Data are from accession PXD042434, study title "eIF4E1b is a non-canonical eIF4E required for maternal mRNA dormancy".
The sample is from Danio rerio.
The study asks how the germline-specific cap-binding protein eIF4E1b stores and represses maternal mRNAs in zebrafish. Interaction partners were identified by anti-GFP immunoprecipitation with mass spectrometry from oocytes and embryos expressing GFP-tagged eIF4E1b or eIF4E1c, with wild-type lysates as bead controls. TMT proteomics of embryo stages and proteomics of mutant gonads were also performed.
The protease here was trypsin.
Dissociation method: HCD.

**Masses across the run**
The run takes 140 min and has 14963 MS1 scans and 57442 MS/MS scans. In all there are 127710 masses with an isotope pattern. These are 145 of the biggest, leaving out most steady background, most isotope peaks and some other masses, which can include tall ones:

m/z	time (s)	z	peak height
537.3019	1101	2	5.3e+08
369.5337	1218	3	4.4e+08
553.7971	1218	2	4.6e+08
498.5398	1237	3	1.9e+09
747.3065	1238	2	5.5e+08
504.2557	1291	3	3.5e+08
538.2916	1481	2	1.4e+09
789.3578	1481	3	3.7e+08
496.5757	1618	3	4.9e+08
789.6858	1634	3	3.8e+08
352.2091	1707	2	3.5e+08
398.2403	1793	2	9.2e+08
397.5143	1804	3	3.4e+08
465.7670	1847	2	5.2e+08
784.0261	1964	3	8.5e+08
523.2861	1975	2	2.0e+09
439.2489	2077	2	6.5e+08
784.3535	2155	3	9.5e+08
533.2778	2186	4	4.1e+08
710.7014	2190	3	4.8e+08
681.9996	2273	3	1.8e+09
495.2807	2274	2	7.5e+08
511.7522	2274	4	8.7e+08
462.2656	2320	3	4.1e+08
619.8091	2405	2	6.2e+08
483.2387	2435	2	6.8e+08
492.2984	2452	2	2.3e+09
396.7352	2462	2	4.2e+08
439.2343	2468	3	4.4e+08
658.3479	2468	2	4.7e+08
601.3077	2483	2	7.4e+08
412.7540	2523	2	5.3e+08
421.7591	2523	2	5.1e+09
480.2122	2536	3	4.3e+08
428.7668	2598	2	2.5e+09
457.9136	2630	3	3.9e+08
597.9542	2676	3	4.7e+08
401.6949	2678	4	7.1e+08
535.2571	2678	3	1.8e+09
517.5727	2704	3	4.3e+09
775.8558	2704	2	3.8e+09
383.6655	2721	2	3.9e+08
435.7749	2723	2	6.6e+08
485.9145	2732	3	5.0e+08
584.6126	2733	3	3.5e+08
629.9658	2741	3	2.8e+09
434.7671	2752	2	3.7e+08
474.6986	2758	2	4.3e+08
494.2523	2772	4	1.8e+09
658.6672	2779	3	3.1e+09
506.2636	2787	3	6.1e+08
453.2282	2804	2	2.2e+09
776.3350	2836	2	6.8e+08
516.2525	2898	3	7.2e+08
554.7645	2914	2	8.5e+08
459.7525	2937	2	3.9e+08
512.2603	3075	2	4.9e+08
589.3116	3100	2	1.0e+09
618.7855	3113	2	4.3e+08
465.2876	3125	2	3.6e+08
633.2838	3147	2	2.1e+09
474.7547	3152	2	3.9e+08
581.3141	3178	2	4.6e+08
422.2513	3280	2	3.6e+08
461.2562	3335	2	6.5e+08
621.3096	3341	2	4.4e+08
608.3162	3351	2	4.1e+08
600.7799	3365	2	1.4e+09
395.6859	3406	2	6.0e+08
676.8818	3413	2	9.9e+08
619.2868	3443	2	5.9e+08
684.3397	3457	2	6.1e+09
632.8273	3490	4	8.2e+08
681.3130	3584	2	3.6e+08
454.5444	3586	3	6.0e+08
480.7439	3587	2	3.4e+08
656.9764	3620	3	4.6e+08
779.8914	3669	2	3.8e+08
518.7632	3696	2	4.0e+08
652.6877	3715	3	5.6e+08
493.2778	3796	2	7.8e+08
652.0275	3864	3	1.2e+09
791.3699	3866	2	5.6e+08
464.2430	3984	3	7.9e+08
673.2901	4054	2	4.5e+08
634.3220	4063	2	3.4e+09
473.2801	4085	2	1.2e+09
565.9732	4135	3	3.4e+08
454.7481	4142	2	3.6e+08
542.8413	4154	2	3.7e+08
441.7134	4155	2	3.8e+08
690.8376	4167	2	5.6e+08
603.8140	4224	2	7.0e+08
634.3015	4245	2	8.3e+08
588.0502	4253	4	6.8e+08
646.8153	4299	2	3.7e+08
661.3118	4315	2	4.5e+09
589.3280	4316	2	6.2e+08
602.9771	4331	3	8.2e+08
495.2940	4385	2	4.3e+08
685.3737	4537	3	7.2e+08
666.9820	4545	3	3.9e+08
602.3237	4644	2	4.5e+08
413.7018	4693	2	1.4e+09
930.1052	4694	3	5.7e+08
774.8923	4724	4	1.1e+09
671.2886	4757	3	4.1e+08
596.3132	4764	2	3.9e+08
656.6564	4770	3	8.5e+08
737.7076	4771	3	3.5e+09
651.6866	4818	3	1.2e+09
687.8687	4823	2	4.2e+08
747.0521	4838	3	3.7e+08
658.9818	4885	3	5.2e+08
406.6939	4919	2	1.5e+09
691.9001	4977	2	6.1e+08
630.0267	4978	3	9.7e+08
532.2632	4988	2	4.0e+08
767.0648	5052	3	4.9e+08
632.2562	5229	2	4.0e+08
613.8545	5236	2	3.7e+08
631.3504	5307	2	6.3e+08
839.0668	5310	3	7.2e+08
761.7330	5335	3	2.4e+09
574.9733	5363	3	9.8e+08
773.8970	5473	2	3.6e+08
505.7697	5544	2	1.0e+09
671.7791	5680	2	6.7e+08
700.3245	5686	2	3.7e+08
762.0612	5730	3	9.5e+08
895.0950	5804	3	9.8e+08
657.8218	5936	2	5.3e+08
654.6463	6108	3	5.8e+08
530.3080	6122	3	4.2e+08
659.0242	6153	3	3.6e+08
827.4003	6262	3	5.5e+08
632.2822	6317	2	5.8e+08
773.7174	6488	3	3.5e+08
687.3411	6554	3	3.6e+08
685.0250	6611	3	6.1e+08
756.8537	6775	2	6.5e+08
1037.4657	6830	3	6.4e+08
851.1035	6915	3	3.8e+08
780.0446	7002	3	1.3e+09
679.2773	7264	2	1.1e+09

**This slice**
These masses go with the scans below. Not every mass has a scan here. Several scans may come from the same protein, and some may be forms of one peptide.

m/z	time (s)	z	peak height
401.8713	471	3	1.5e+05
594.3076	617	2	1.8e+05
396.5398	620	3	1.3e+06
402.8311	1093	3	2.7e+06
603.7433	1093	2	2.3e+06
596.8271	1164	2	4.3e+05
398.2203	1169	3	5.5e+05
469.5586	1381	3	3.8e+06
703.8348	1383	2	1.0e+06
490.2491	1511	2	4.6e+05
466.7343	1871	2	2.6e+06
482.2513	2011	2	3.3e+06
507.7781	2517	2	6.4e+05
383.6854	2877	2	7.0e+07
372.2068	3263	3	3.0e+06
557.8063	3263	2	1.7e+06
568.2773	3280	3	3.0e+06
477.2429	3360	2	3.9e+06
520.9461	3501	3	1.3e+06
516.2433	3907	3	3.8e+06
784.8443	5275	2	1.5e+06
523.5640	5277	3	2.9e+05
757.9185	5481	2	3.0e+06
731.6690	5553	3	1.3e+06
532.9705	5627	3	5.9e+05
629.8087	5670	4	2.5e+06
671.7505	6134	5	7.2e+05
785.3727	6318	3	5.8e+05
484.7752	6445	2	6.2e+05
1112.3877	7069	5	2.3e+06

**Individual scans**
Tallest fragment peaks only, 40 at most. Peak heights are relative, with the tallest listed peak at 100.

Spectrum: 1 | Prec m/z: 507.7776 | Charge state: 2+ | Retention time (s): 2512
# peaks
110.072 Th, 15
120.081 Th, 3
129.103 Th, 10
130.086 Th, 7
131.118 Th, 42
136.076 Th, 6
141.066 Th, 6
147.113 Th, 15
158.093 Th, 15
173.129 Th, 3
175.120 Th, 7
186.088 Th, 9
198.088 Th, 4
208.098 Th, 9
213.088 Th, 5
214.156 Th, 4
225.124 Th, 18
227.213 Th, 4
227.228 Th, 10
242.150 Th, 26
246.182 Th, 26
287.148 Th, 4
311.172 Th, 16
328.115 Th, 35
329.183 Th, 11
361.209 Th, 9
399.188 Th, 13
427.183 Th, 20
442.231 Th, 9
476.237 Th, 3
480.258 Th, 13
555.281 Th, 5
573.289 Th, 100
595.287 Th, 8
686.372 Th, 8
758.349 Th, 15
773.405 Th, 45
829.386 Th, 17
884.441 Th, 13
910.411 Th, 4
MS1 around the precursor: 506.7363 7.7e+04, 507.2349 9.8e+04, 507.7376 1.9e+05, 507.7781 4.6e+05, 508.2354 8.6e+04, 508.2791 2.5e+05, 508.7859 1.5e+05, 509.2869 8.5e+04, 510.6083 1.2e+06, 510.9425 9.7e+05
Fragment annotation: 147.11 y1 +K | 246.18 y2 +V | 361.21 y3 +D | 476.24 y4 +D | 573.29 y5 +P | 287.15 y5^2+ | 686.37 y6 +I | 773.41 y7 +S | 242.15 b2 +LQ | 329.18 b3 +S | 129.10 y1-H2O | 130.09 y1-NH3 | 555.28 y5-H2O | 884.44 y8-NH3 | 442.23 y8-H2O^2+ | 225.12 b2-NH3 | 311.17 b3-H2O | 214.16 a2 | 213.09 internal PD | 328.12 internal PDD | 427.18 internal PDDV
Peptide: LQSIPDDVK 99%
Protein: Leucine-rich repeat-containing protein 40 (lrrc40, Q7SXW3)

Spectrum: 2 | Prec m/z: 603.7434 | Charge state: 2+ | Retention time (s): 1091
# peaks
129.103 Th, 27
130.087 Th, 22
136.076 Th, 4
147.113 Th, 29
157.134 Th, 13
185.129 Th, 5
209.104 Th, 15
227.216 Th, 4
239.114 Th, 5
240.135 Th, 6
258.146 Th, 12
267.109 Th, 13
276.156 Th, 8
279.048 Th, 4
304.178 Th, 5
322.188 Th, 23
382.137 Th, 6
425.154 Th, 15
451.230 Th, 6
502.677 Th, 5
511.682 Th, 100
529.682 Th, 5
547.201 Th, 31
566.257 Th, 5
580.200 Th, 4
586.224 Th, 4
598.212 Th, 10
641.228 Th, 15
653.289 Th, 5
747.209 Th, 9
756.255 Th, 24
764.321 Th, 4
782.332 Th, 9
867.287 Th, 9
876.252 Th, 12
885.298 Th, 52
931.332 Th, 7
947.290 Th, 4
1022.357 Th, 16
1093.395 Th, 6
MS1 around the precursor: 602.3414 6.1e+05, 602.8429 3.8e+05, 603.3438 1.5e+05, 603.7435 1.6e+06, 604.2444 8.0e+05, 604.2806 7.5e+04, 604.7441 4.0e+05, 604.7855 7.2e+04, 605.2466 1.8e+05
Fragment annotation: 147.11 y1 +K | 276.16 y2 +E | 425.15 y3 +C[+45.9877] | 641.23 y5 +SE | 756.26 y6 +D | 885.30 y7 +E | 1022.36 y8 +H | 511.68 y8^2+ | 1093.40 y9 +A | 547.20 y9^2+ | 185.13 b2 +LA | 322.19 b3 +H | 451.23 b4 +E | 566.26 b5 +D | 653.29 b6 +S | 782.33 b7 +E | 931.33 b8 +C[+45.9877] | 129.10 y1-H2O | 130.09 y1-NH3 | 258.15 y2-H2O | 867.29 y7-H2O | 502.68 y8-H2O^2+ | 304.18 b3-H2O | 764.32 b7-H2O | 157.13 a2 | 209.10 internal AH | 239.11 internal HE-CO | 267.11 internal HE | 279.05 internal EC[+45.9877] | 382.14 internal HED
Peptide: LAHEDSEC[+45.9877]EK 90%
Protein: ATP-binding cassette sub-family F member 2 (abcf2a, F1QZ64)

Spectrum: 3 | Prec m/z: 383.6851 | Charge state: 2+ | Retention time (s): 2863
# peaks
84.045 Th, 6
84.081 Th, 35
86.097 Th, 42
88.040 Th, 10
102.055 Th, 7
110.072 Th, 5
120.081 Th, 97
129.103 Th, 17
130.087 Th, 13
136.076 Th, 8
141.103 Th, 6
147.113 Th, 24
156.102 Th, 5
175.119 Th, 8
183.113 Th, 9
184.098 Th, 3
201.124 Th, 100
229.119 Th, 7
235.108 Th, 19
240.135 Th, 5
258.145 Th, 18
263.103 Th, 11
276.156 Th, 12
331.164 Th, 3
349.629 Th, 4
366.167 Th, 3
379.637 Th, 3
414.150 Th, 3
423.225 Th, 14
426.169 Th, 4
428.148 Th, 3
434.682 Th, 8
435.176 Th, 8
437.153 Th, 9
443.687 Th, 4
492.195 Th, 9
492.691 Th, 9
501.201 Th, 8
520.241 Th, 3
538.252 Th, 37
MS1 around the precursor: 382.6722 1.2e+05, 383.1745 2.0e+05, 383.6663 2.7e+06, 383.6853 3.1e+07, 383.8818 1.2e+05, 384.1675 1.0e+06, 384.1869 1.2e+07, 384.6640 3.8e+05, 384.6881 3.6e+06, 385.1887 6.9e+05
Fragment annotation: none
Peptide: unidentified

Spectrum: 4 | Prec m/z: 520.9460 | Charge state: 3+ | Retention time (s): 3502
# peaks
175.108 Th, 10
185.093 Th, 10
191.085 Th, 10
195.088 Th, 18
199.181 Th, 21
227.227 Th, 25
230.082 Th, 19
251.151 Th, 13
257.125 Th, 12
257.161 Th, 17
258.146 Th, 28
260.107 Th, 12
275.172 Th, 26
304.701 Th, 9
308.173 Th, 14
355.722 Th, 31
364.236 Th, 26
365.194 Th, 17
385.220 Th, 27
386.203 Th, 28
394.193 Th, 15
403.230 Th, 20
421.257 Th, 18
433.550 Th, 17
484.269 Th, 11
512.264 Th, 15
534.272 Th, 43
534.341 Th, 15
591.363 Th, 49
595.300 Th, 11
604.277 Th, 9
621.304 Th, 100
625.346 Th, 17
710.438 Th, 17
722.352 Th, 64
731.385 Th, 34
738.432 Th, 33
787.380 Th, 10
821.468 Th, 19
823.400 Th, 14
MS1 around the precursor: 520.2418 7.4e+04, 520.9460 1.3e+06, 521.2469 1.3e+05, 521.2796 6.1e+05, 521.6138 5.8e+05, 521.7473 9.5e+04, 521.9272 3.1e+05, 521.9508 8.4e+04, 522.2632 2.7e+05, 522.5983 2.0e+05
Fragment annotation: 275.17 y2 +QK | 403.23 y3 +Q | 534.27 y4 +M | 621.30 y5 +S | 722.35 y6 +T | 823.40 y7 +T | 364.24 b3 +ILH | 421.26 b4 +G | 534.34 b5 +L | 591.36 b6 +G | 738.43 b7 +F | 257.16 y2-H2O | 258.15 y2-NH3 | 385.22 y3-H2O | 386.20 y3-NH3 | 604.28 y5-NH3 | 821.47 b8-H2O | 199.18 a2 | 710.44 a7 | 195.09 internal HG | 251.15 internal LH | 257.13 internal QQ | 260.11 internal MQ | 308.17 internal LHG | 365.19 internal HGLG
Peptide: ILHGLGFTTSMQQK 99%
Protein: ATP-binding cassette sub-family F member 2 (abcf2a, F1QZ64)

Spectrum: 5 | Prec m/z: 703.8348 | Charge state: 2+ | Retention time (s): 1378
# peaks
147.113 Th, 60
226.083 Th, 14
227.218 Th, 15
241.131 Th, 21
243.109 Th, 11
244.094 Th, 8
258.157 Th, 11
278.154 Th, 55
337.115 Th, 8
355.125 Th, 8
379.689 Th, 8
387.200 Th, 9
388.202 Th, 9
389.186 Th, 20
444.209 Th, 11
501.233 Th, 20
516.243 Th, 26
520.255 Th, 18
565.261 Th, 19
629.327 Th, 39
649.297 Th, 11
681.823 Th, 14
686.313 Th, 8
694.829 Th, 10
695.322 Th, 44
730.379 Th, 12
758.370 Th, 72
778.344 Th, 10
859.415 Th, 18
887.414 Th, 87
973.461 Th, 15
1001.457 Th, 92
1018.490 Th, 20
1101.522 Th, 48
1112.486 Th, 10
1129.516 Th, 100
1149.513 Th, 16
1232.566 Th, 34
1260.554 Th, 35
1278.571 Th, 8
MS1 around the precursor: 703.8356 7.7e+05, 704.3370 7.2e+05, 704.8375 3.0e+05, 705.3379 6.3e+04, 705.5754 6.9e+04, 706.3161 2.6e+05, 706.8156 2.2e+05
Fragment annotation: 147.11 y1 +K | 278.15 y2 +M | 520.26 y4 +NQ | 649.30 y5 +E | 778.34 y6 +E | 1149.51 y9 +EEL | 258.16 b2 +TR | 387.20 b3 +E | 516.24 b4 +E | 629.33 b5 +L | 758.37 b6 +E | 379.69 b6^2+ | 887.41 b7 +E | 444.21 b7^2+ | 1001.46 b8 +N | 501.23 b8^2+ | 1129.52 b9 +Q | 565.26 b9^2+ | 1260.55 b10 +M | 388.20 y3-H2O | 389.19 y3-NH3 | 241.13 b2-NH3 | 1112.49 b9-NH3 | 730.38 a6 | 859.42 a7 | 973.46 a8 | 1101.52 a9 | 1232.57 a10 | 694.83 precursor-H2O^2+ | 695.32 precursor-NH3^2+ | 226.08 internal EN-H2O | 243.11 internal NQ | 244.09 internal EN
Peptide: TREELEENQMK 99%
Protein: ATP-binding cassette sub-family F member 2 (abcf2a, F1QZ64)

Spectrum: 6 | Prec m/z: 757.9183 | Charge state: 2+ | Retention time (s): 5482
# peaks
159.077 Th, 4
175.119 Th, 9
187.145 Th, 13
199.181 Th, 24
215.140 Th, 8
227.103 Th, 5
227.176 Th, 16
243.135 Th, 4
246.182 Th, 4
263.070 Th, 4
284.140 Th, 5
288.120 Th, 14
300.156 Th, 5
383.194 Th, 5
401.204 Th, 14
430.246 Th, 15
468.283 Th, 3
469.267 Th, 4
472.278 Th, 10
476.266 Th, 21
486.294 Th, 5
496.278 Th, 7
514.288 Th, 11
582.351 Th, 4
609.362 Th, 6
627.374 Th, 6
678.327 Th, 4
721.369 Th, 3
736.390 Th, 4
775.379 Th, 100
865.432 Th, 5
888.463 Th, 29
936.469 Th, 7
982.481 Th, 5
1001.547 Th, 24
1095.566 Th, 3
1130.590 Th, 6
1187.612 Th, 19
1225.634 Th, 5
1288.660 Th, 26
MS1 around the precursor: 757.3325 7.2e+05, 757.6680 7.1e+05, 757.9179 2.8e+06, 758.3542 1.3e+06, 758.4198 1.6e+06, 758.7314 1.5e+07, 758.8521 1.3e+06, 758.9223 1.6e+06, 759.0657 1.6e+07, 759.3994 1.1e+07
Fragment annotation: 175.12 y1 +R | 476.27 y4 +GMI | 678.33 y6 +SD | 775.38 y7 +P | 888.46 y8 +L | 1001.55 y9 +L | 1130.59 y10 +E | 1187.61 y11 +G | 1288.66 y12 +T | 227.18 b2 +LL | 514.29 b5 +TGE | 627.37 b6 +L | 496.28 b5-H2O | 609.36 b6-H2O | 199.18 a2 | 486.29 a5 | 159.08 internal TG | 187.15 internal LT-CO | 215.14 internal LT | 243.14 internal EL | 288.12 internal TGE | 300.16 internal GEL | 401.20 internal LTGE
Peptide: LLTGELLPSDGMIR 99%
Protein: ATP-binding cassette sub-family F member 2 (abcf2a, F1QZ64)

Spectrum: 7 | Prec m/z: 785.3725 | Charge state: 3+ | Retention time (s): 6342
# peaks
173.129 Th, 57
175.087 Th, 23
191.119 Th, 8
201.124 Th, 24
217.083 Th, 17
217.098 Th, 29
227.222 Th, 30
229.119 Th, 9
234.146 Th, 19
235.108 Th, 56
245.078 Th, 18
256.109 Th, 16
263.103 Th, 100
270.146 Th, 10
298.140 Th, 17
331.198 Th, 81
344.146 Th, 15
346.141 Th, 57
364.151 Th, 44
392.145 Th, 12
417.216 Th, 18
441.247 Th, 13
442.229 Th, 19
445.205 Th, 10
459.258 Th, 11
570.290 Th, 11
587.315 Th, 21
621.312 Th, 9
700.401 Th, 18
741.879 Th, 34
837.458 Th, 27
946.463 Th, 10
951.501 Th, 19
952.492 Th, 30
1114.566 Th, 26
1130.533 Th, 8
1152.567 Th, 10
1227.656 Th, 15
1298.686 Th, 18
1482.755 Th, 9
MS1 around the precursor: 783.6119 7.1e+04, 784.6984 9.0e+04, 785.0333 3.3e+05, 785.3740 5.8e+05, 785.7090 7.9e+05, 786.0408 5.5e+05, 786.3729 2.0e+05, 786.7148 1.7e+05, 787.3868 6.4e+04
Fragment annotation: none
Peptide: not identified

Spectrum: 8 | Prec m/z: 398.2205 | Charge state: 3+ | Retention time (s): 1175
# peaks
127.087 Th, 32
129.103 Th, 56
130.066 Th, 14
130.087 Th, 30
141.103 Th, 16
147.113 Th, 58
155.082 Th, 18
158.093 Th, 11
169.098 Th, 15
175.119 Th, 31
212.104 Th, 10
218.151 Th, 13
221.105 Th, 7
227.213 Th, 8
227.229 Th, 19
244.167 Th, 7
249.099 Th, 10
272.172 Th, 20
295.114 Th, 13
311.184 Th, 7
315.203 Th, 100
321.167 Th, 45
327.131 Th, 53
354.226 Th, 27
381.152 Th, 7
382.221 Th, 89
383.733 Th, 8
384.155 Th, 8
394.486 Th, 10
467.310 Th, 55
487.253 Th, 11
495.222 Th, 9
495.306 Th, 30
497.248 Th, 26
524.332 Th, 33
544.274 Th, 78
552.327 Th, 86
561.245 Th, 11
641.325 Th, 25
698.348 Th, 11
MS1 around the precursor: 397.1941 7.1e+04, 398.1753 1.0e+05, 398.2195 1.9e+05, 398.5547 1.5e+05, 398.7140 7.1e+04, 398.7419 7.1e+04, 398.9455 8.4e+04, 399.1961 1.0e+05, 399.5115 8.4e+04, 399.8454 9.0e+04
Fragment annotation: 147.11 y1 +K | 218.15 y2 +A | 315.20 y3 +P | 487.25 y5 +GD | 544.27 y6 +G | 641.33 y7 +P | 321.17 y7^2+ | 698.35 y8 +G | 311.18 b3 +RPG | 382.22 b4 +A | 495.31 b5 +L | 552.33 b6 +G | 129.10 y1-H2O | 130.09 y1-NH3 | 354.23 a4 | 467.31 a5 | 524.33 a6 | 127.09 internal PG-CO | 141.10 internal PA-CO | 155.08 internal PG | 169.10 internal PA | 212.10 internal GPG | 327.13 internal PGGD | 495.22 internal PGGDPA
Peptide: RPGALGPGGDPAK 99%
Protein: Large ribosomal subunit protein uL3m (mrpl3, A0A0R4IY00)

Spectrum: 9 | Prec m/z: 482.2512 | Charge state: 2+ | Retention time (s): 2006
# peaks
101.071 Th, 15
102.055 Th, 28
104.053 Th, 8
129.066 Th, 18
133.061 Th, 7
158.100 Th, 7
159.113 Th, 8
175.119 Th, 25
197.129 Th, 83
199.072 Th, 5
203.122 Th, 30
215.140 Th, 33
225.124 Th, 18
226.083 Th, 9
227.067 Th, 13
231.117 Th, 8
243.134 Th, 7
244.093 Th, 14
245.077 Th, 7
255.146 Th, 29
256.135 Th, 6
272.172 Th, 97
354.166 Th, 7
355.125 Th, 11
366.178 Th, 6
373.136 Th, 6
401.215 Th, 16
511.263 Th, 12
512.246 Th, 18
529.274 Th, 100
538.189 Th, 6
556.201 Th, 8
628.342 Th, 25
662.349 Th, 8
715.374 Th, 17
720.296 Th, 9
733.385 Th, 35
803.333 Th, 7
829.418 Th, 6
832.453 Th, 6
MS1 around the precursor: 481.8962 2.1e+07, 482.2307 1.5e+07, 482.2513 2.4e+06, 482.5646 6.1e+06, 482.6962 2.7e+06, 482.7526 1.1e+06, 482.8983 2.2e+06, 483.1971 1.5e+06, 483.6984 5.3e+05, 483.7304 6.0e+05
Fragment annotation: 175.12 y1 +R | 662.35 y6 | 733.39 y7 +A | 832.45 y8 +V | 231.12 b2 +MV | 715.37 y7-H2O | 203.12 a2 | 102.06 imm. E | 104.05 imm. M
Peptide: MVASGLTER 98%
Protein: ATP-binding cassette sub-family F member 2 (abcf2a, F1QZ64)
Probable second peptide in the scan: EIEDQNSVQEPR [z=3] - 243.13 b2 | 272.17 y2 | 401.22 y3 | 529.27 y4 | 628.34 y5 | 829.42 y7

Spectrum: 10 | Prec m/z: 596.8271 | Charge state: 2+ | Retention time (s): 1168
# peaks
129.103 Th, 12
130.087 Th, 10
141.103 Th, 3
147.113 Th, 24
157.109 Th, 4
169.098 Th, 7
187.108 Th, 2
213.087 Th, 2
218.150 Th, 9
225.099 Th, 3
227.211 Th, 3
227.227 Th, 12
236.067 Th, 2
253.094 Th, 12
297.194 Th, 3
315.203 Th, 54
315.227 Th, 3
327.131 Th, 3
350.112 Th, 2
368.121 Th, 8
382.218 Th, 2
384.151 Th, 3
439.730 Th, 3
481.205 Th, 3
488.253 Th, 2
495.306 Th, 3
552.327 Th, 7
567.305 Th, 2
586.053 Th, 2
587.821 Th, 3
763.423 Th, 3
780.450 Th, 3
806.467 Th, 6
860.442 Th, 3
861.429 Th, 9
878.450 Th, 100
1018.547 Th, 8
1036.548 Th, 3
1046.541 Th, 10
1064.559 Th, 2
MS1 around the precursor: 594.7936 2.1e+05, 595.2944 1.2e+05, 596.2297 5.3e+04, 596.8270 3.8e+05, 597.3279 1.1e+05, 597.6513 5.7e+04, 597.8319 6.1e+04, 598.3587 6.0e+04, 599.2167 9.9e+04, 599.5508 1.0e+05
The same neutral mass as scan 8, at another charge and at about the same time. The peaks in common include that scan's b4, b5, b6, y1, y2 and y3.
Fragment annotation: 147.11 y1 +K | 218.15 y2 +A | 315.20 y3 +P | 1036.55 y12 | 382.22 b4 | 495.31 b5 +L | 552.33 b6 +G | 763.42 b9 +PGG | 878.45 b10 +D | 439.73 b10^2+ | 488.25 b11^2+ +P | 1046.54 b12 +A | 129.10 y1-H2O | 130.09 y1-NH3 | 297.19 y3-H2O | 860.44 b10-H2O | 861.43 b10-NH3 | 1018.55 a12 | 587.82 precursor-H2O^2+ | 141.10 internal PA-CO | 169.10 internal PA | 213.09 internal DP | 327.13 internal PGGD
Peptide: RPGALGPGGDPAK 99%
Protein: Large ribosomal subunit protein uL3m (mrpl3, A0A0R4IY00)

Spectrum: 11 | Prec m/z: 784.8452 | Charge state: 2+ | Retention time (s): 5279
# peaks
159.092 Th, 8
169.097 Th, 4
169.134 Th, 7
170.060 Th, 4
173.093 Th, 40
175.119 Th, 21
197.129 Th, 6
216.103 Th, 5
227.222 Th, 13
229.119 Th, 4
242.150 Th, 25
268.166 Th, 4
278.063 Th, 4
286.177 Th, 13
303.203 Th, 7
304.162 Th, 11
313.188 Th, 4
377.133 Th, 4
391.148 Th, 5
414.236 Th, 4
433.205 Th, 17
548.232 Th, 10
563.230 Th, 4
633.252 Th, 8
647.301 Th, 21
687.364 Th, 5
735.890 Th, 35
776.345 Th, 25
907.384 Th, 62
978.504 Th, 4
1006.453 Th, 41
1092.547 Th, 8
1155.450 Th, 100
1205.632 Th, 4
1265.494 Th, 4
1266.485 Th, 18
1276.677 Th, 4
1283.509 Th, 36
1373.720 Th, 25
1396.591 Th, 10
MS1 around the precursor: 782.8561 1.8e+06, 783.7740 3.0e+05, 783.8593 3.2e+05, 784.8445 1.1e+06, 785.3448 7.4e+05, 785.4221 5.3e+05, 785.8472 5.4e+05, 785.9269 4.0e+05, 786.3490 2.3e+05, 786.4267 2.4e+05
Fragment annotation: 175.12 y1 +R | 304.16 y2 +E | 433.21 y3 +E | 548.23 y4 +D | 647.30 y5 +V | 776.35 y6 +E | 907.38 y7 +M | 1006.45 y8 +V | 1155.45 y9 +C[+45.9877] | 1283.51 y10 +Q | 1396.59 y11 +L | 173.09 b2 +TA | 286.18 b3 +L | 414.24 b4 +Q | 563.23 b5 +C[+45.9877] | 1265.49 y10-H2O | 1266.49 y10-NH3 | 633.25 y10-H2O^2+ | 268.17 b3-H2O | 229.12 internal EV | 242.15 internal LQ | 278.06 internal QC[+45.9877] | 313.19 internal ALQ | 377.13 internal QC[+45.9877]V | 391.15 internal LQC[+45.9877]
Peptide: TALQC[+45.9877]VMEVDEER 90%
Protein: ATP-binding cassette sub-family F member 2 (abcf2a, F1QZ64)
Probable second peptide in the scan: VPPAINQFTQALDR [z=2] - 197.13 b2 | 978.50 y8 | 1092.55 y9 | 1205.63 y10 | 1373.72 y12

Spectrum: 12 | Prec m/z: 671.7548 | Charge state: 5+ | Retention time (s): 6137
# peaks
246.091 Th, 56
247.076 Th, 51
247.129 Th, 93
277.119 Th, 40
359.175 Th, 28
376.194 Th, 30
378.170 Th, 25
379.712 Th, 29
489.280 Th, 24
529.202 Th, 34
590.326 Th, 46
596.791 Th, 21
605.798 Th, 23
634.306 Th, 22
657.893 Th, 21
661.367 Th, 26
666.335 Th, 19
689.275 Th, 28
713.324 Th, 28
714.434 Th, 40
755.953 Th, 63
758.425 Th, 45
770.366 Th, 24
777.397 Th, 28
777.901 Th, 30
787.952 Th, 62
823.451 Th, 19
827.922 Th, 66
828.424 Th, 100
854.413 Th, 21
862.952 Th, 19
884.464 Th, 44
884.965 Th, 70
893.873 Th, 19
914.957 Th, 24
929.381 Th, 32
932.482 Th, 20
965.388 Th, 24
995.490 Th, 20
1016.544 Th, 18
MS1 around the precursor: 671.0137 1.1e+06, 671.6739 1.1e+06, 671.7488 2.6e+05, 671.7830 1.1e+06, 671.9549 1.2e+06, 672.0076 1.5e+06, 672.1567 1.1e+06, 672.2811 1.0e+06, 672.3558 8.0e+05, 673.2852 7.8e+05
Fragment annotation: none
Peptide: unidentified

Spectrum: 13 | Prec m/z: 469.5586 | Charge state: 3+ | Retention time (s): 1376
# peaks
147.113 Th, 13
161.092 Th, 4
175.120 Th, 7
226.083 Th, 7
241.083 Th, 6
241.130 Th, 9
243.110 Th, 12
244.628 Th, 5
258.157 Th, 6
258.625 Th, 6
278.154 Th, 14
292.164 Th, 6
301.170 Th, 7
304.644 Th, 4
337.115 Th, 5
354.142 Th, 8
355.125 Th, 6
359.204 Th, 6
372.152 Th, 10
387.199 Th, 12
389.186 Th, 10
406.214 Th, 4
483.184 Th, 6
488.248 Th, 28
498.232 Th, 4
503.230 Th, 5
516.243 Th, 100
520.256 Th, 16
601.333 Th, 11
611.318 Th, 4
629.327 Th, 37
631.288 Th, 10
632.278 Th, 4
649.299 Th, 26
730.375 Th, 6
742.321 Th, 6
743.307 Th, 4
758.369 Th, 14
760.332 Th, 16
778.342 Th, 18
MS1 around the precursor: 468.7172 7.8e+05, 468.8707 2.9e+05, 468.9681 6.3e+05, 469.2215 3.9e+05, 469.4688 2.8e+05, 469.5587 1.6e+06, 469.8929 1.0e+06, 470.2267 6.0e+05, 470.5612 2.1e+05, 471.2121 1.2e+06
The same neutral mass as scan 5, at another charge and at about the same time. Shared peaks include that scan's b4, b5, b6, y1, y2, y4, y5 and y6.
Fragment annotation: 147.11 y1 +K | 278.15 y2 +M | 406.21 y3 +Q | 520.26 y4 +N | 649.30 y5 +E | 778.34 y6 +E | 258.16 b2 +TR | 387.20 b3 +E | 516.24 b4 +E | 258.63 b4^2+ | 629.33 b5 +L | 758.37 b6 +E | 389.19 y3-NH3 | 503.23 y4-NH3 | 631.29 y5-H2O | 632.28 y5-NH3 | 760.33 y6-H2O | 241.13 b2-NH3 | 498.23 b4-H2O | 611.32 b5-H2O | 359.20 a3 | 488.25 a4 | 601.33 a5 | 730.38 a6 | 243.11 internal NQ | 354.14 internal ENQ-H2O | 372.15 internal ENQ
Peptide: TREELEENQMK 99%
Protein: ATP-binding cassette sub-family F member 2 (abcf2a, F1QZ64)

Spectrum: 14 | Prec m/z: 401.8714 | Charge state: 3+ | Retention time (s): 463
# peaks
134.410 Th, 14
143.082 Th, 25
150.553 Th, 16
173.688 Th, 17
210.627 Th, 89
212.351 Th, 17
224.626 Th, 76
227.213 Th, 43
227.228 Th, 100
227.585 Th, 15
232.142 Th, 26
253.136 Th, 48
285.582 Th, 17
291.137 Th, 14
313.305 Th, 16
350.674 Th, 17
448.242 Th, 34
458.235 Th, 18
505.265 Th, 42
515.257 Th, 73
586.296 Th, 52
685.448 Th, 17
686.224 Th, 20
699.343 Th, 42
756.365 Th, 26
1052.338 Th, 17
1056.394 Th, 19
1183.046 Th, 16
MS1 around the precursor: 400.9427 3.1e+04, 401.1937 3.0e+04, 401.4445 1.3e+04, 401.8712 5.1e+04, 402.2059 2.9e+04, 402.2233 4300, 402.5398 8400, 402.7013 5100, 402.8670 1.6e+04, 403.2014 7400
Fragment annotation: 232.14 y2 +GR | 458.24 y4 +PE | 515.26 y5 +G | 586.30 y6 +A | 699.34 y7 +P[+15.9949] | 756.37 y8 +G | 448.24 b4 | 224.63 b4^2+ | 505.27 b5 +G | 253.14 b5^2+
Peptide: RGPHGP[+15.9949]AGPEGR 90%
Protein: Collagen alpha-1(V) chain isoform X2 (col5a1, A0AC58ICA1)

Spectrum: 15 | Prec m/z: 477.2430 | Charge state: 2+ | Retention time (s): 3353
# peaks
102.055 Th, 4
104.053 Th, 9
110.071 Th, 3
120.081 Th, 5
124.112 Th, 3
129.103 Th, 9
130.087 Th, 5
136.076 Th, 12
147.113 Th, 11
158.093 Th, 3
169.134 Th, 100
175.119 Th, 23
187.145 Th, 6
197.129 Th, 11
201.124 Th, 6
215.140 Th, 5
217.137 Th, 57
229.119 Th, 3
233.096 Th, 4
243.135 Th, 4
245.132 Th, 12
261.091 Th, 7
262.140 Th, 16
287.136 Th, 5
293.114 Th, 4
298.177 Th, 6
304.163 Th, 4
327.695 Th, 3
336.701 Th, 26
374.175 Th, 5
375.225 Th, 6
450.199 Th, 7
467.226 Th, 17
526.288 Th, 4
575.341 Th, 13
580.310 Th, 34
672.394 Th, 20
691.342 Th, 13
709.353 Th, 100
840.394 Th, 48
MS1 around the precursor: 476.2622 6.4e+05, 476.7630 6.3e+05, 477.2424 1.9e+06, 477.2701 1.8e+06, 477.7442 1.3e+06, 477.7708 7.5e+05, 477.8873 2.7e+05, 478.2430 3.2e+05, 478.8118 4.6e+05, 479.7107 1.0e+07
Fragment annotation: 175.12 y1 +R | 304.16 y2 +E | 467.23 y3 +Y | 580.31 y4 +L | 709.35 y5 +E | 840.39 y6 +M | 245.13 b2 +LM | 374.18 b3 +E | 158.09 y1-NH3 | 287.14 y2-NH3 | 450.20 y3-NH3 | 691.34 y5-H2O | 217.14 a2 | 215.14 internal EL-CO | 233.10 internal ME-CO | 243.14 internal EL | 261.09 internal ME | 293.11 internal YE | 102.06 imm. E | 104.05 imm. M | 136.08 imm. Y
Peptide: LMELYER 70% or LMEIYER 30%
Protein: ATP-binding cassette sub-family F member 2 (abcf2a, F1QZ64)

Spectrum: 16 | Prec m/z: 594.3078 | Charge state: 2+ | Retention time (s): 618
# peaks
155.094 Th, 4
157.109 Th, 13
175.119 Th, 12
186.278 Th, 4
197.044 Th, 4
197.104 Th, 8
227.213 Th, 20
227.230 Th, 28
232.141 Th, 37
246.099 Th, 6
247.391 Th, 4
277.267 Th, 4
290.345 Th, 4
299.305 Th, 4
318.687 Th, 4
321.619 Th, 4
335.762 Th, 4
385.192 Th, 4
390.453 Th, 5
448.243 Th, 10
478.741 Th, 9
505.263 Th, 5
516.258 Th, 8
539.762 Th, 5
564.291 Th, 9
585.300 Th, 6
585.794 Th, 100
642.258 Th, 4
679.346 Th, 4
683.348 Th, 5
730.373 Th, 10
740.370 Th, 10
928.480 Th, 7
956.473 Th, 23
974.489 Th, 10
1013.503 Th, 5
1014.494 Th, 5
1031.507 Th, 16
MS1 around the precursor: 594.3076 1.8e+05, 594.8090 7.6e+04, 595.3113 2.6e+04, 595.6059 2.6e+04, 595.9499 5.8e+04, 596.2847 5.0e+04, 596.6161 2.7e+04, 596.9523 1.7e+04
Compared with scan 14, the neutral mass is about 15.99 Da lighter. The peaks in common include that scan's b4, b5 and y2. Shifted by that mass: scan 14's y7 to 683.35, y8 to 740.37.
Fragment annotation: 175.12 y1 +R | 232.14 y2 +G | 683.35 y7 | 740.37 y8 +G | 974.49 y10 +PH | 1031.51 y11 +G | 516.26 y11^2+ | 448.24 b4 | 505.26 b5 +G | 730.37 b8 +PAG | 956.47 b10 +PE | 478.74 b10^2+ | 1013.50 b11 +G | 157.11 y1-H2O | 1014.49 y11-NH3 | 197.10 b2-NH3 | 928.48 a10 | 585.30 precursor-H2O^2+ | 585.79 precursor-NH3^2+
Peptide: RGPHGPAGPEGR 99%
Protein: Collagen alpha-1(V) chain isoform X2 (col5a1, A0AC58ICA1)

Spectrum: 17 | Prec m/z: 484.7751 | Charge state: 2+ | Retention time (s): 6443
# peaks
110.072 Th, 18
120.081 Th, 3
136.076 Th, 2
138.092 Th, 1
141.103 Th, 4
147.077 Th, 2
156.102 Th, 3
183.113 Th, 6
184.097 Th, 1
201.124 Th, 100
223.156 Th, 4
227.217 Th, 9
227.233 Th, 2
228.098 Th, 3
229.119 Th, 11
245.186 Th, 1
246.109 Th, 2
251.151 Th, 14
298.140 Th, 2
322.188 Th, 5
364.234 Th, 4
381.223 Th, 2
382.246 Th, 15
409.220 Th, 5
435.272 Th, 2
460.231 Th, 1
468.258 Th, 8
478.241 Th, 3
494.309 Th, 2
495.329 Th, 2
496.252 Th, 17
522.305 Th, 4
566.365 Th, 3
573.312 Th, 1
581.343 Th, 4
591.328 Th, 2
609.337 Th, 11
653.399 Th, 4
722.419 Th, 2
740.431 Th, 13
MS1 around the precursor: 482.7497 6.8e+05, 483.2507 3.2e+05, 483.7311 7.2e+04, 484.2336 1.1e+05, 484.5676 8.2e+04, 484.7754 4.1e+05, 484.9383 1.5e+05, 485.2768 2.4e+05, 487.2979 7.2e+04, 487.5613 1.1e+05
Fragment annotation: none
Peptide: none found

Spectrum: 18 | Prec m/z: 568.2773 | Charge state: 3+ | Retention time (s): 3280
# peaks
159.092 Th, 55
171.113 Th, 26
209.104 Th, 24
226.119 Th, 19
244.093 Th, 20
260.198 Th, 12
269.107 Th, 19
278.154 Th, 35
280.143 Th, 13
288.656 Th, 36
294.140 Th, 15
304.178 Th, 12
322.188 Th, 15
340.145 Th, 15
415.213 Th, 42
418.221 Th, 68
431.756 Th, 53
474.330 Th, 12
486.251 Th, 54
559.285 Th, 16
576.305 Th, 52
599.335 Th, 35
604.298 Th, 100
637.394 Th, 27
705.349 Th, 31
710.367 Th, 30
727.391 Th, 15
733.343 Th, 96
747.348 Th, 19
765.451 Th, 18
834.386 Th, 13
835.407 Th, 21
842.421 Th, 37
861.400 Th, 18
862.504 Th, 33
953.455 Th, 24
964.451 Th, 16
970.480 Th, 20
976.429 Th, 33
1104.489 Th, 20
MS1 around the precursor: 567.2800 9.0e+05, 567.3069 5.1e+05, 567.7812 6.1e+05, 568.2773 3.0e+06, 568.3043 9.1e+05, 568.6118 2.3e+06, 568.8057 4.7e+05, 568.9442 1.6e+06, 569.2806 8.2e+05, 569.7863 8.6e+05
Fragment annotation: 278.15 y2 +MK | 415.21 y3 +H | 486.25 y4 +A | 599.34 y5 +I | 727.39 y6 +Q | 842.42 y7 +D | 970.48 y8 +Q | 304.18 b2 +RF | 418.22 b3 +N | 604.30 b4 +W | 733.34 b5 +E | 861.40 b6 +Q | 976.43 b7 +D | 1104.49 b8 +Q | 710.37 y6-NH3 | 953.46 y8-NH3 | 294.14 b4-NH3^2+ | 576.31 a4 | 705.35 a5 | 209.10 internal AH | 244.09 internal QD | 269.11 internal HM | 322.19 internal IAH | 340.15 internal AHM | 159.09 imm. W
Peptide: RFNWEQDQIAHMK 99%
Protein: ATP-binding cassette sub-family F member 2 (abcf2a, F1QZ64)

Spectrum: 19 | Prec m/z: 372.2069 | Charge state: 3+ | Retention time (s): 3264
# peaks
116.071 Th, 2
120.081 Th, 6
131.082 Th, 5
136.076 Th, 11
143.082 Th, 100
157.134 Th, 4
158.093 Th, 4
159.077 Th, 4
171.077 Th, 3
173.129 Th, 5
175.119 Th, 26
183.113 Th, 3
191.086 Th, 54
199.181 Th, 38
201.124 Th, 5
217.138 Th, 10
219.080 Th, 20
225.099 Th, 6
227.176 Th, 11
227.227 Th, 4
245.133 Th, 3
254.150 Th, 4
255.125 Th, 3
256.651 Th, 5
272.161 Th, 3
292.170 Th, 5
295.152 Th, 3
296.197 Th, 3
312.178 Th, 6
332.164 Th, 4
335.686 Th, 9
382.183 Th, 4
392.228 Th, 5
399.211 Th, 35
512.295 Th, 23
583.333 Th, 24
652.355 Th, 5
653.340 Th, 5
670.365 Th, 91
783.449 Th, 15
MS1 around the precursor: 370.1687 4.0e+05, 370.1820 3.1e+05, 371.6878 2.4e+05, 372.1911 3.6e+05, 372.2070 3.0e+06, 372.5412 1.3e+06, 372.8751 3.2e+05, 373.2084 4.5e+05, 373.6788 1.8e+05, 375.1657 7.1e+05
Fragment annotation: 175.12 y1 +R | 312.18 y2 +H | 399.21 y3 +S | 512.30 y4 +I | 256.65 y4^2+ | 583.33 y5 +A | 292.17 y5^2+ | 670.37 y6 +S | 335.69 y6^2+ | 783.45 y7 +L | 392.23 y7^2+ | 219.08 b2 +SM | 332.16 b3 +L | 158.09 y1-NH3 | 295.15 y2-NH3 | 382.18 y3-NH3 | 652.36 y6-H2O | 653.34 y6-NH3 | 191.09 a2 | 131.08 internal SA-CO | 159.08 internal SA | 173.13 internal LS-CO | 183.11 internal LS-H2O | 199.18 internal LL-CO | 201.12 internal LS | 217.14 internal ML-CO | 225.10 internal SH | 227.18 internal LL | 245.13 internal ML | 254.15 internal LSA-H2O | 272.16 internal LSA
Peptide: SMLLSAISHR 99%
Protein: ATP-binding cassette sub-family F member 2 (abcf2a, F1QZ64)

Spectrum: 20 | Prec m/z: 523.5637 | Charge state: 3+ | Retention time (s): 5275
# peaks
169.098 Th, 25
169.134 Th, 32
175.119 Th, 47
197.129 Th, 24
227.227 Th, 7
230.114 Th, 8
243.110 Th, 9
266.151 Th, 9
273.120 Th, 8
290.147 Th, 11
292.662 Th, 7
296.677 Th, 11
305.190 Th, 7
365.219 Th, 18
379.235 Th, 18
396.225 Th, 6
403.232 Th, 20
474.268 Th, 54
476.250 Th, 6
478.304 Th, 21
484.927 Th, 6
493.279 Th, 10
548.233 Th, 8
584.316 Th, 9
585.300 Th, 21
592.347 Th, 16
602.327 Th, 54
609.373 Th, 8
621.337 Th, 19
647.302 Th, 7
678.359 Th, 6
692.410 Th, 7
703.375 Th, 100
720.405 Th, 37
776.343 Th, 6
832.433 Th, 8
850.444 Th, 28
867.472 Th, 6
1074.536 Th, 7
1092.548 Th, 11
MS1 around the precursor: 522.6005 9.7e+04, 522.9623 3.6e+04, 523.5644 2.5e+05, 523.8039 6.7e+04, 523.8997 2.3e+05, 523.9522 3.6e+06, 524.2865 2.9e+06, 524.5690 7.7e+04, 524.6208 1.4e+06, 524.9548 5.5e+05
Same neutral mass as scan 11, at another charge and at about the same time. The peaks in common include that scan's y1, y4, y5 and y6.
Fragment annotation: 175.12 y1 +R | 548.23 y4 +DEE | 647.30 y5 +V | 776.34 y6 +E | 396.23 b4-H2O
Peptide: TALQC[+45.9877]VMEVDEER 90%
Protein: ATP-binding cassette sub-family F member 2 (abcf2a, F1QZ64)
Probable second peptide in the scan: VPPAINQFTQALDR [z=3] - 197.13 b2 | 290.15 y2 | 365.22 b4 | 403.23 y3 | 474.27 y4 | 478.30 b5 | 592.35 b6 | 602.33 y5 | 703.38 y6 | 720.41 b7 | 850.44 y7 | 867.47 b8 | 1092.55 y9

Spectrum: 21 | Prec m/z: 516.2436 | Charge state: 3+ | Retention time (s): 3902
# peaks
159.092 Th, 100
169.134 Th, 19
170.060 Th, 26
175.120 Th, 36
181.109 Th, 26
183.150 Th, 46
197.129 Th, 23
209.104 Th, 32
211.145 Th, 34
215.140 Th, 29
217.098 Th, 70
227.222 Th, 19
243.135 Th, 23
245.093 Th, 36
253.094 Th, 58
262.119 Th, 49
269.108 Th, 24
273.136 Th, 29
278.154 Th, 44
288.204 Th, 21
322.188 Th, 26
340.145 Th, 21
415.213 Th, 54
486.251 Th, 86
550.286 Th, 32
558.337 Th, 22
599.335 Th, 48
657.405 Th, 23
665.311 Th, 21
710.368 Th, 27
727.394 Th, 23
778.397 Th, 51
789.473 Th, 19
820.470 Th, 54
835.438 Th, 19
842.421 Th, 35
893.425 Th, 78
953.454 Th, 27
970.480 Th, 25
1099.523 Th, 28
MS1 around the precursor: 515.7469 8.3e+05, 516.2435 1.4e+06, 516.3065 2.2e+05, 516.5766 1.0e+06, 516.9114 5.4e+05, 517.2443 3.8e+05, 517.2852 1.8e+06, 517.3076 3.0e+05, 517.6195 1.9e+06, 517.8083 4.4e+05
Against scan 18, the neutral mass is about 156.10 Da lighter. Recurring here: scan 18's y2, y3, y4, y5, y6, y7 and y8. Shifted by that mass: that scan's b3 to 262.12 (b2 here).
Fragment annotation: 278.15 y2 +MK | 415.21 y3 +H | 486.25 y4 +A | 599.34 y5 +I | 727.39 y6 +Q | 842.42 y7 +D | 970.48 y8 +Q | 1099.52 y9 +E | 262.12 b2 +FN | 710.37 y6-NH3 | 953.45 y8-NH3 | 245.09 b2-NH3 | 322.19 internal IAH | 340.15 internal AHM | 159.09 imm. W
Peptide: FNWEQDQIAHMK 99%
Protein: ATP-binding cassette sub-family F member 2 (abcf2a, F1QZ64)

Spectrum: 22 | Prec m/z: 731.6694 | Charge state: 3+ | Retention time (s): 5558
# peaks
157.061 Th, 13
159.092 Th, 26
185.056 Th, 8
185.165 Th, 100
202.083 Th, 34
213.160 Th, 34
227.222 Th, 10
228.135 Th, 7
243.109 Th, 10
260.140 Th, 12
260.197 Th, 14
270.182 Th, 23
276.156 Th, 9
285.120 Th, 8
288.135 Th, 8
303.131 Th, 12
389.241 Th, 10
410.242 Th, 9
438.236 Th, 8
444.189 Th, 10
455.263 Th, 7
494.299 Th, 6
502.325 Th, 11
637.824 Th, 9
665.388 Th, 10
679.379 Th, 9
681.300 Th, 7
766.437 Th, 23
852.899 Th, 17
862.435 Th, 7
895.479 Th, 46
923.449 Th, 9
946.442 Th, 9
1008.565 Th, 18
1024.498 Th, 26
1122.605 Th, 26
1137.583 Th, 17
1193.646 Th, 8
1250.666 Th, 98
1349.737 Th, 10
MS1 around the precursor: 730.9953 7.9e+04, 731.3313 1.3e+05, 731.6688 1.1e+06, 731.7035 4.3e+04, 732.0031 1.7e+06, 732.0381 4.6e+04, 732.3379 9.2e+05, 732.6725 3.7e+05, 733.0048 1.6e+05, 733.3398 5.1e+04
Fragment annotation: 260.20 y2 +LK | 494.30 y4 +SF | 679.38 y6 +NA | 923.45 y8 +ED | 1024.50 y9 +T | 1137.58 y10 +L | 637.82 y11^2+ +H | 852.90 y14^2+ +WDE | 202.08 b2 +SN | 303.13 b3 +T | 185.06 b2-NH3 | 285.12 b3-H2O | 159.09 imm. W
Peptide: SNTWWDEHLTEDNASFLK 99%
Protein: Large ribosomal subunit protein uL3m (mrpl3, A0A0R4IY00)

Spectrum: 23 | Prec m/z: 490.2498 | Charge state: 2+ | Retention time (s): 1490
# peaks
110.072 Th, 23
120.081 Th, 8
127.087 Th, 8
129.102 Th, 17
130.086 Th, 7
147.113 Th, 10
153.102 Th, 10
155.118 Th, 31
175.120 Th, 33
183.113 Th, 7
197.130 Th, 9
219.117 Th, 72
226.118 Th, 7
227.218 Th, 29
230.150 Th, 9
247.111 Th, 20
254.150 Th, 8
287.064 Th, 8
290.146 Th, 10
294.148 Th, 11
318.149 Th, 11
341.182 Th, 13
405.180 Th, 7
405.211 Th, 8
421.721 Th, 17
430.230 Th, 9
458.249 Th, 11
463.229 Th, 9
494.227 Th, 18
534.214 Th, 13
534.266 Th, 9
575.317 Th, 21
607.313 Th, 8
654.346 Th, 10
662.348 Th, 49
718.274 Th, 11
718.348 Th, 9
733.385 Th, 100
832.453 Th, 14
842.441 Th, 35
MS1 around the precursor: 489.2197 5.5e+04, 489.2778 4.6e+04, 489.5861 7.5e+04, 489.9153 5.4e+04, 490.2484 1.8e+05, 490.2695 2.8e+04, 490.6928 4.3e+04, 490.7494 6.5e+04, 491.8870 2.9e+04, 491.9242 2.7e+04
Against scan 9, this peptide measures about 16.00 Da heavier. The peaks in common include scan 9's y1, y6, y7 and y8. Shifted by that mass: that scan's b2 to 247.11.
Fragment annotation: 175.12 y1 +R | 405.21 y3 +TE | 575.32 y5 +GL | 662.35 y6 +S | 733.39 y7 +A | 832.45 y8 +V | 247.11 b2 +M[+15.9949]V | 318.15 b3 +A | 405.18 b4 +S | 183.11 b2-CH4SO | 254.15 b3-CH4SO | 341.18 b4-CH4SO | 219.12 a2 | 458.25 precursor-CH4SO^2+
Peptide: M[+15.9949]VASGLTER 99%
Protein: ATP-binding cassette sub-family F member 2 (abcf2a, F1QZ64)

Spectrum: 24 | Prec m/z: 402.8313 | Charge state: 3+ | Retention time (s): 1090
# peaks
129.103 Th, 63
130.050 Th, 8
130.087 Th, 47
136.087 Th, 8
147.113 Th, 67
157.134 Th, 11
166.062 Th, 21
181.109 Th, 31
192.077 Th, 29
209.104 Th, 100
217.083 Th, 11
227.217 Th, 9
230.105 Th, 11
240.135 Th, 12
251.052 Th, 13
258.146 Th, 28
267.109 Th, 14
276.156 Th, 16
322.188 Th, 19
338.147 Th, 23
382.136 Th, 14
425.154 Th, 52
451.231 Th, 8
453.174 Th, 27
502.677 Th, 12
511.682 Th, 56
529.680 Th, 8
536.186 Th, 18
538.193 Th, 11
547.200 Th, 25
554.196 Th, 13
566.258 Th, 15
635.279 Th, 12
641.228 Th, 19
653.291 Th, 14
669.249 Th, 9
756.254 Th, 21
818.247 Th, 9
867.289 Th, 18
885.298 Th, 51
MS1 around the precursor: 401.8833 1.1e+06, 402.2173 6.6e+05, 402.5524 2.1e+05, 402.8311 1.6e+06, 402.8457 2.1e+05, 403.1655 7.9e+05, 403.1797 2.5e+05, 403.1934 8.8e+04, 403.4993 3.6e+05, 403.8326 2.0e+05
The same neutral mass as scan 2, in a different charge state and at about the same time. The peaks in common include that scan's y1, y2, y3, y5, y6, y7, y8^2+ and y9^2+.
Fragment annotation: 147.11 y1 +K | 276.16 y2 +E | 425.15 y3 +C[+45.9877] | 554.20 y4 +E | 641.23 y5 +S | 756.25 y6 +D | 885.30 y7 +E | 511.68 y8^2+ +H | 547.20 y9^2+ +A | 322.19 b3 +LAH | 451.23 b4 +E | 566.26 b5 +D | 653.29 b6 +S | 129.10 y1-H2O | 130.09 y1-NH3 | 258.15 y2-H2O | 536.19 y4-H2O | 867.29 y7-H2O | 502.68 y8-H2O^2+ | 538.19 y9-H2O^2+ | 635.28 b6-H2O | 157.13 a2 | 181.11 internal AH-CO | 209.10 internal AH | 217.08 internal SE | 267.11 internal HE | 338.15 internal AHE | 382.14 internal HED | 453.17 internal AHED
Peptide: LAHEDSEC[+45.9877]EK 90%
Protein: ATP-binding cassette sub-family F member 2 (abcf2a, F1QZ64)

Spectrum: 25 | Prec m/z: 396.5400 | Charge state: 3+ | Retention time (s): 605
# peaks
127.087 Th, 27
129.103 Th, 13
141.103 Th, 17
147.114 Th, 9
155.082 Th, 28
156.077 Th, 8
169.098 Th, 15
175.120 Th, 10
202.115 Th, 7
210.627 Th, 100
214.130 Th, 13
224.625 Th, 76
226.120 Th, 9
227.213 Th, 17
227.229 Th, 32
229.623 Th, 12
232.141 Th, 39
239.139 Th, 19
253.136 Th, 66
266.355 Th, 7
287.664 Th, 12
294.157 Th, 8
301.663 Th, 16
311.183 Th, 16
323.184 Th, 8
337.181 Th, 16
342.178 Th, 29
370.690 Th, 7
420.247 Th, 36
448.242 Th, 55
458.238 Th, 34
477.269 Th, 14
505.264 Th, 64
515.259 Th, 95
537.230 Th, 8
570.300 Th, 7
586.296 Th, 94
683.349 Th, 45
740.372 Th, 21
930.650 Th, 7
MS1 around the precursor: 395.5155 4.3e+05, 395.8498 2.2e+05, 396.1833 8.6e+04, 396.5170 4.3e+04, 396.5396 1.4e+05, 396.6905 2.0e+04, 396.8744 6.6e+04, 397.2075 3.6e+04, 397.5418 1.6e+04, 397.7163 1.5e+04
Same neutral mass as scan 16, in a different charge state and at about the same time. The peaks in common include that scan's b4, b5, y1, y2, y7 and y8.
Fragment annotation: 175.12 y1 +R | 232.14 y2 +G | 458.24 y4 +PE | 229.62 y4^2+ | 515.26 y5 +G | 586.30 y6 +A | 683.35 y7 +P | 342.18 y7^2+ | 740.37 y8 +G | 370.69 y8^2+ | 214.13 b2 +RG | 311.18 b3 +P | 448.24 b4 +H | 224.63 b4^2+ | 505.26 b5 +G | 253.14 b5^2+ | 301.66 b6^2+ +P | 337.18 b7^2+ +A | 294.16 b3-NH3 | 420.25 a4 | 477.27 a5 | 127.09 internal GP-CO | 141.10 internal PA-CO | 155.08 internal GP | 169.10 internal PA | 226.12 internal GPA
Peptide: RGPHGPAGPEGR 99%
Protein: Collagen alpha-1(V) chain isoform X2 (col5a1, A0AC58ICA1)

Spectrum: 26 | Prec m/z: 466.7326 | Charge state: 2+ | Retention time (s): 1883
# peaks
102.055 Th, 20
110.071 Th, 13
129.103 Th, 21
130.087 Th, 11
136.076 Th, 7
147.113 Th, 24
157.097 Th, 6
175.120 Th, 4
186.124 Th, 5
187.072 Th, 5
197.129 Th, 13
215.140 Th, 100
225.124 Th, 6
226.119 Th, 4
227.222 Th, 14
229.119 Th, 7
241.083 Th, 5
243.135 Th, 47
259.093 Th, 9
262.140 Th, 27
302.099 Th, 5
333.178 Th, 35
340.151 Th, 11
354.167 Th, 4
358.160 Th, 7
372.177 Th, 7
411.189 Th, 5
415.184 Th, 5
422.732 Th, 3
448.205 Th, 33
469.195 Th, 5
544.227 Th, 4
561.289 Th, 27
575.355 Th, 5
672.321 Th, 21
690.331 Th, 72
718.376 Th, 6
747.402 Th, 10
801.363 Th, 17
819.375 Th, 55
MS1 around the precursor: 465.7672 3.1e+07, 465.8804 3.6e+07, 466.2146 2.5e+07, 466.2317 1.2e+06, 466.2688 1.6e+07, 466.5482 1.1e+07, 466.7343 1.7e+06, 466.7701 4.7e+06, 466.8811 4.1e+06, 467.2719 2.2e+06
Fragment annotation: 147.11 y1 +K | 262.14 y2 +D | 333.18 y3 +A | 448.21 y4 +D | 561.29 y5 +L | 690.33 y6 +E | 819.38 y7 +E | 243.14 b2 +LE | 372.18 b3 +E | 129.10 y1-H2O | 130.09 y1-NH3 | 672.32 y6-H2O | 801.36 y7-H2O | 225.12 b2-H2O | 354.17 b3-H2O | 215.14 a2 | 187.07 internal DA | 229.12 internal LD | 241.08 internal EE-H2O | 259.09 internal EE | 302.10 internal DAD | 340.15 internal ELD-H2O | 358.16 internal ELD | 415.18 internal LDAD | 102.06 imm. E
Peptide: LEELDADK 99%
Protein: ATP-binding cassette sub-family F member 2 (abcf2a, F1QZ64)

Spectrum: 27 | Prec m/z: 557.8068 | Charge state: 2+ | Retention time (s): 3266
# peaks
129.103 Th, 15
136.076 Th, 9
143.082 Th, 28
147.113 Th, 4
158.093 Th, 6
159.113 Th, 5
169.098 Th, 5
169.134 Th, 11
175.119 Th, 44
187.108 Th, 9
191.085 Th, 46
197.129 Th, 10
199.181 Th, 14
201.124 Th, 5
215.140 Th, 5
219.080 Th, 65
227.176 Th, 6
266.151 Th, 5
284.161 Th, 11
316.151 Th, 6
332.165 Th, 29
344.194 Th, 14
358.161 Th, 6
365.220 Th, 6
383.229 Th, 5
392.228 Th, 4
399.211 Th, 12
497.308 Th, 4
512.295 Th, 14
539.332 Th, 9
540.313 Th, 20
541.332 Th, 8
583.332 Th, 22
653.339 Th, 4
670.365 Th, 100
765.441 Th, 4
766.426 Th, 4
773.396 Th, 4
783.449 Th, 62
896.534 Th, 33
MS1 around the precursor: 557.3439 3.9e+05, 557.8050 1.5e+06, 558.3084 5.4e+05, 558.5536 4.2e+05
Same neutral mass as scan 19, at another charge and at about the same time. Recurring here: that scan's b3, y1, y3, y4, y5, y6, y7 and y7^2+.
Fragment annotation: 175.12 y1 +R | 399.21 y3 +SH | 512.30 y4 +I | 583.33 y5 +A | 670.37 y6 +S | 783.45 y7 +L | 392.23 y7^2+ | 896.53 y8 +L | 219.08 b2 +SM | 332.17 b3 +L | 158.09 y1-NH3 | 653.34 y6-NH3 | 765.44 y7-H2O | 766.43 y7-NH3 | 191.09 a2 | 199.18 internal LL-CO | 201.12 internal LS | 227.18 internal LL
Peptide: SMLLSAISHR 99%
Protein: ATP-binding cassette sub-family F member 2 (abcf2a, F1QZ64)

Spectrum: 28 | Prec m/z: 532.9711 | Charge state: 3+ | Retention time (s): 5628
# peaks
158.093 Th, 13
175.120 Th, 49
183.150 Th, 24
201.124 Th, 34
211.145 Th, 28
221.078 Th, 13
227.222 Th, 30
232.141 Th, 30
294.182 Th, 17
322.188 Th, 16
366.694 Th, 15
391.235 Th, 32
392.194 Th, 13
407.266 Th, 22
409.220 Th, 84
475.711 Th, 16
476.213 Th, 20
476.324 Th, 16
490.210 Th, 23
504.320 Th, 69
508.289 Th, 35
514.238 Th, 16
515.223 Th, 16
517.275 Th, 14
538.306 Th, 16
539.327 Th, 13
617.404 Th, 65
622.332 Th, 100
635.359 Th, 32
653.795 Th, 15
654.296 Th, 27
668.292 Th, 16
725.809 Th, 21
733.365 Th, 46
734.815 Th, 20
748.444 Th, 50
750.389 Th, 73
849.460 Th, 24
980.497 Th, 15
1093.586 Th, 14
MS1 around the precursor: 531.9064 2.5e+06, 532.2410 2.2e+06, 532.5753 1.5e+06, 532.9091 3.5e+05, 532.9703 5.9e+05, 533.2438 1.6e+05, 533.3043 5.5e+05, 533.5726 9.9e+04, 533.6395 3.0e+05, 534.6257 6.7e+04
Fragment annotation: 175.12 y1 +R | 322.19 y2 +F | 409.22 y3 +S | 508.29 y4 +V | 622.33 y5 +N | 750.39 y6 +Q | 849.46 y7 +V | 980.50 y8 +M | 1093.59 y9 +I | 211.15 b2 +IP | 504.32 b5 +PPV | 617.40 b6 +I | 748.44 b7 +M | 158.09 y1-NH3 | 392.19 y3-NH3 | 733.37 y6-NH3 | 366.69 y6-H2O^2+ | 183.15 a2 | 476.32 a5 | 294.18 internal PPV | 391.24 internal PPPV | 407.27 internal PPVI | 538.31 internal PPVIM | 635.36 internal PPPVIM
Peptide: IPPPVIMVQNVSFR 99%
Protein: ATP-binding cassette sub-family F member 2 (abcf2a, F1QZ64)

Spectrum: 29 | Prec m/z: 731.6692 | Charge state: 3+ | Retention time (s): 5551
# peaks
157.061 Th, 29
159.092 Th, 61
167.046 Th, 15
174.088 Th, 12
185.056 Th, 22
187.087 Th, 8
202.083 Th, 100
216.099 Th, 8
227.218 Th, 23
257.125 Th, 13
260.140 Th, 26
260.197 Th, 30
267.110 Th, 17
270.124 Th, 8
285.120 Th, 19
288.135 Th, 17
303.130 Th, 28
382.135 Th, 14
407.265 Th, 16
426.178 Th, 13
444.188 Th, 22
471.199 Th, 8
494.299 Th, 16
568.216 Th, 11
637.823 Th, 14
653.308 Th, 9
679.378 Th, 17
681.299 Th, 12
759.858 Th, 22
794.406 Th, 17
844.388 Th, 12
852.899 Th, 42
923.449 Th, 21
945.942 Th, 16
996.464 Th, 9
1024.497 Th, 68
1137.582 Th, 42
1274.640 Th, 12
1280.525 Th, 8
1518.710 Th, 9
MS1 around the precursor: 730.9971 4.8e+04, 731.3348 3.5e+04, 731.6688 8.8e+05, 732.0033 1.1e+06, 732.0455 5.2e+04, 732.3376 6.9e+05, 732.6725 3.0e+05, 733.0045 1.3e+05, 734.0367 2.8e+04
The same precursor as scan 22 and at about the same time. Shared peaks include that scan's y2, y4, y6, y8, y9, y10, y11^2+ and y14^2+.
Fragment annotation: 260.20 y2 +LK | 407.27 y3 +F | 494.30 y4 +S | 679.38 y6 +NA | 794.41 y7 +D | 923.45 y8 +E | 1024.50 y9 +T | 1137.58 y10 +L | 1274.64 y11 +H | 637.82 y11^2+ | 1518.71 y13 +DE | 759.86 y13^2+ | 852.90 y14^2+ +W | 945.94 y15^2+ +W | 996.46 y16^2+ +T | 202.08 b2 +SN | 303.13 b3 +T | 844.39 y14-NH3^2+ | 185.06 b2-NH3 | 285.12 b3-H2O | 471.20 b4-H2O | 174.09 a2 | 216.10 internal NT | 260.14 internal TW-CO | 267.11 internal EH | 270.12 internal TW-H2O | 288.14 internal TW | 382.14 internal DEH | 568.22 internal WDEH | 159.09 imm. W
Peptide: SNTWWDEHLTEDNASFLK 99%
Protein: Large ribosomal subunit protein uL3m (mrpl3, A0A0R4IY00)

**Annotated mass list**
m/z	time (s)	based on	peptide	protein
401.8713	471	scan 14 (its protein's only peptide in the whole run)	RGPHGP[+15.9949]AGPEGR	col5a1 (rests on one peptide)
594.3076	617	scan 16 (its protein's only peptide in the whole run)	RGPHGPAGPEGR	col5a1 (rests on one peptide)
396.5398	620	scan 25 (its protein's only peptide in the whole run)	RGPHGPAGPEGR	col5a1 (rests on one peptide)
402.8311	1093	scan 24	LAHEDSEC[+45.9877]EK	abcf2a
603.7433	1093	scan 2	LAHEDSEC[+45.9877]EK	abcf2a
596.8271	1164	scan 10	RPGALGPGGDPAK	mrpl3
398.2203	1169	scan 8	RPGALGPGGDPAK	mrpl3
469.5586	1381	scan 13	TREELEENQMK	abcf2a
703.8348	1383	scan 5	TREELEENQMK	abcf2a
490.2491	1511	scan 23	M[+15.9949]VASGLTER	abcf2a
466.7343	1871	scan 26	LEELDADK	abcf2a
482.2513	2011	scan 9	MVASGLTER	abcf2a
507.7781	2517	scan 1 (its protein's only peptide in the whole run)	LQSIPDDVK	lrrc40 (rests on one peptide)
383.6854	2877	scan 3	unlabelled	-
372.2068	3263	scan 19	SMLLSAISHR	abcf2a
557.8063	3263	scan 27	SMLLSAISHR	abcf2a
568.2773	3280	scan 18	RFNWEQDQIAHMK	abcf2a
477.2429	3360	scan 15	LMELYER (I or L uncertain)	abcf2a
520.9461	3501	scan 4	ILHGLGFTTSMQQK	abcf2a
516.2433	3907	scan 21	FNWEQDQIAHMK	abcf2a
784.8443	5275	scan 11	TALQC[+45.9877]VMEVDEER	abcf2a
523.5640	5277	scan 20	TALQC[+45.9877]VMEVDEER	abcf2a
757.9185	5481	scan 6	LLTGELLPSDGMIR	abcf2a
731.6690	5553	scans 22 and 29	SNTWWDEHLTEDNASFLK	mrpl3
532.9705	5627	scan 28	IPPPVIMVQNVSFR	abcf2a
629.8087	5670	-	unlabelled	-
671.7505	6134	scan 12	unlabelled	-
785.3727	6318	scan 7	unlabelled	-
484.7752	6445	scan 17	unlabelled	-
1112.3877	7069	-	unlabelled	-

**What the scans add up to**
- Scans 2, 4, 5, 6, 9, 11, 13, 15, 18, 19, 20, 21, 23, 24, 26, 27 and 28: 12 peptides of ATP-binding cassette sub-family F member 2 (abcf2a, F1QZ64). These scans cover residues 122-131, 154-166, 176-200, 208-221, 313-336, 363-371, 388-401 and 439-452 of its 613 residues.
- Scans 8, 10, 22 and 29: 2 peptides of Large ribosomal subunit protein uL3m (mrpl3, A0A0R4IY00). These scans cover residues 45-62 and 239-251 of its 345 residues.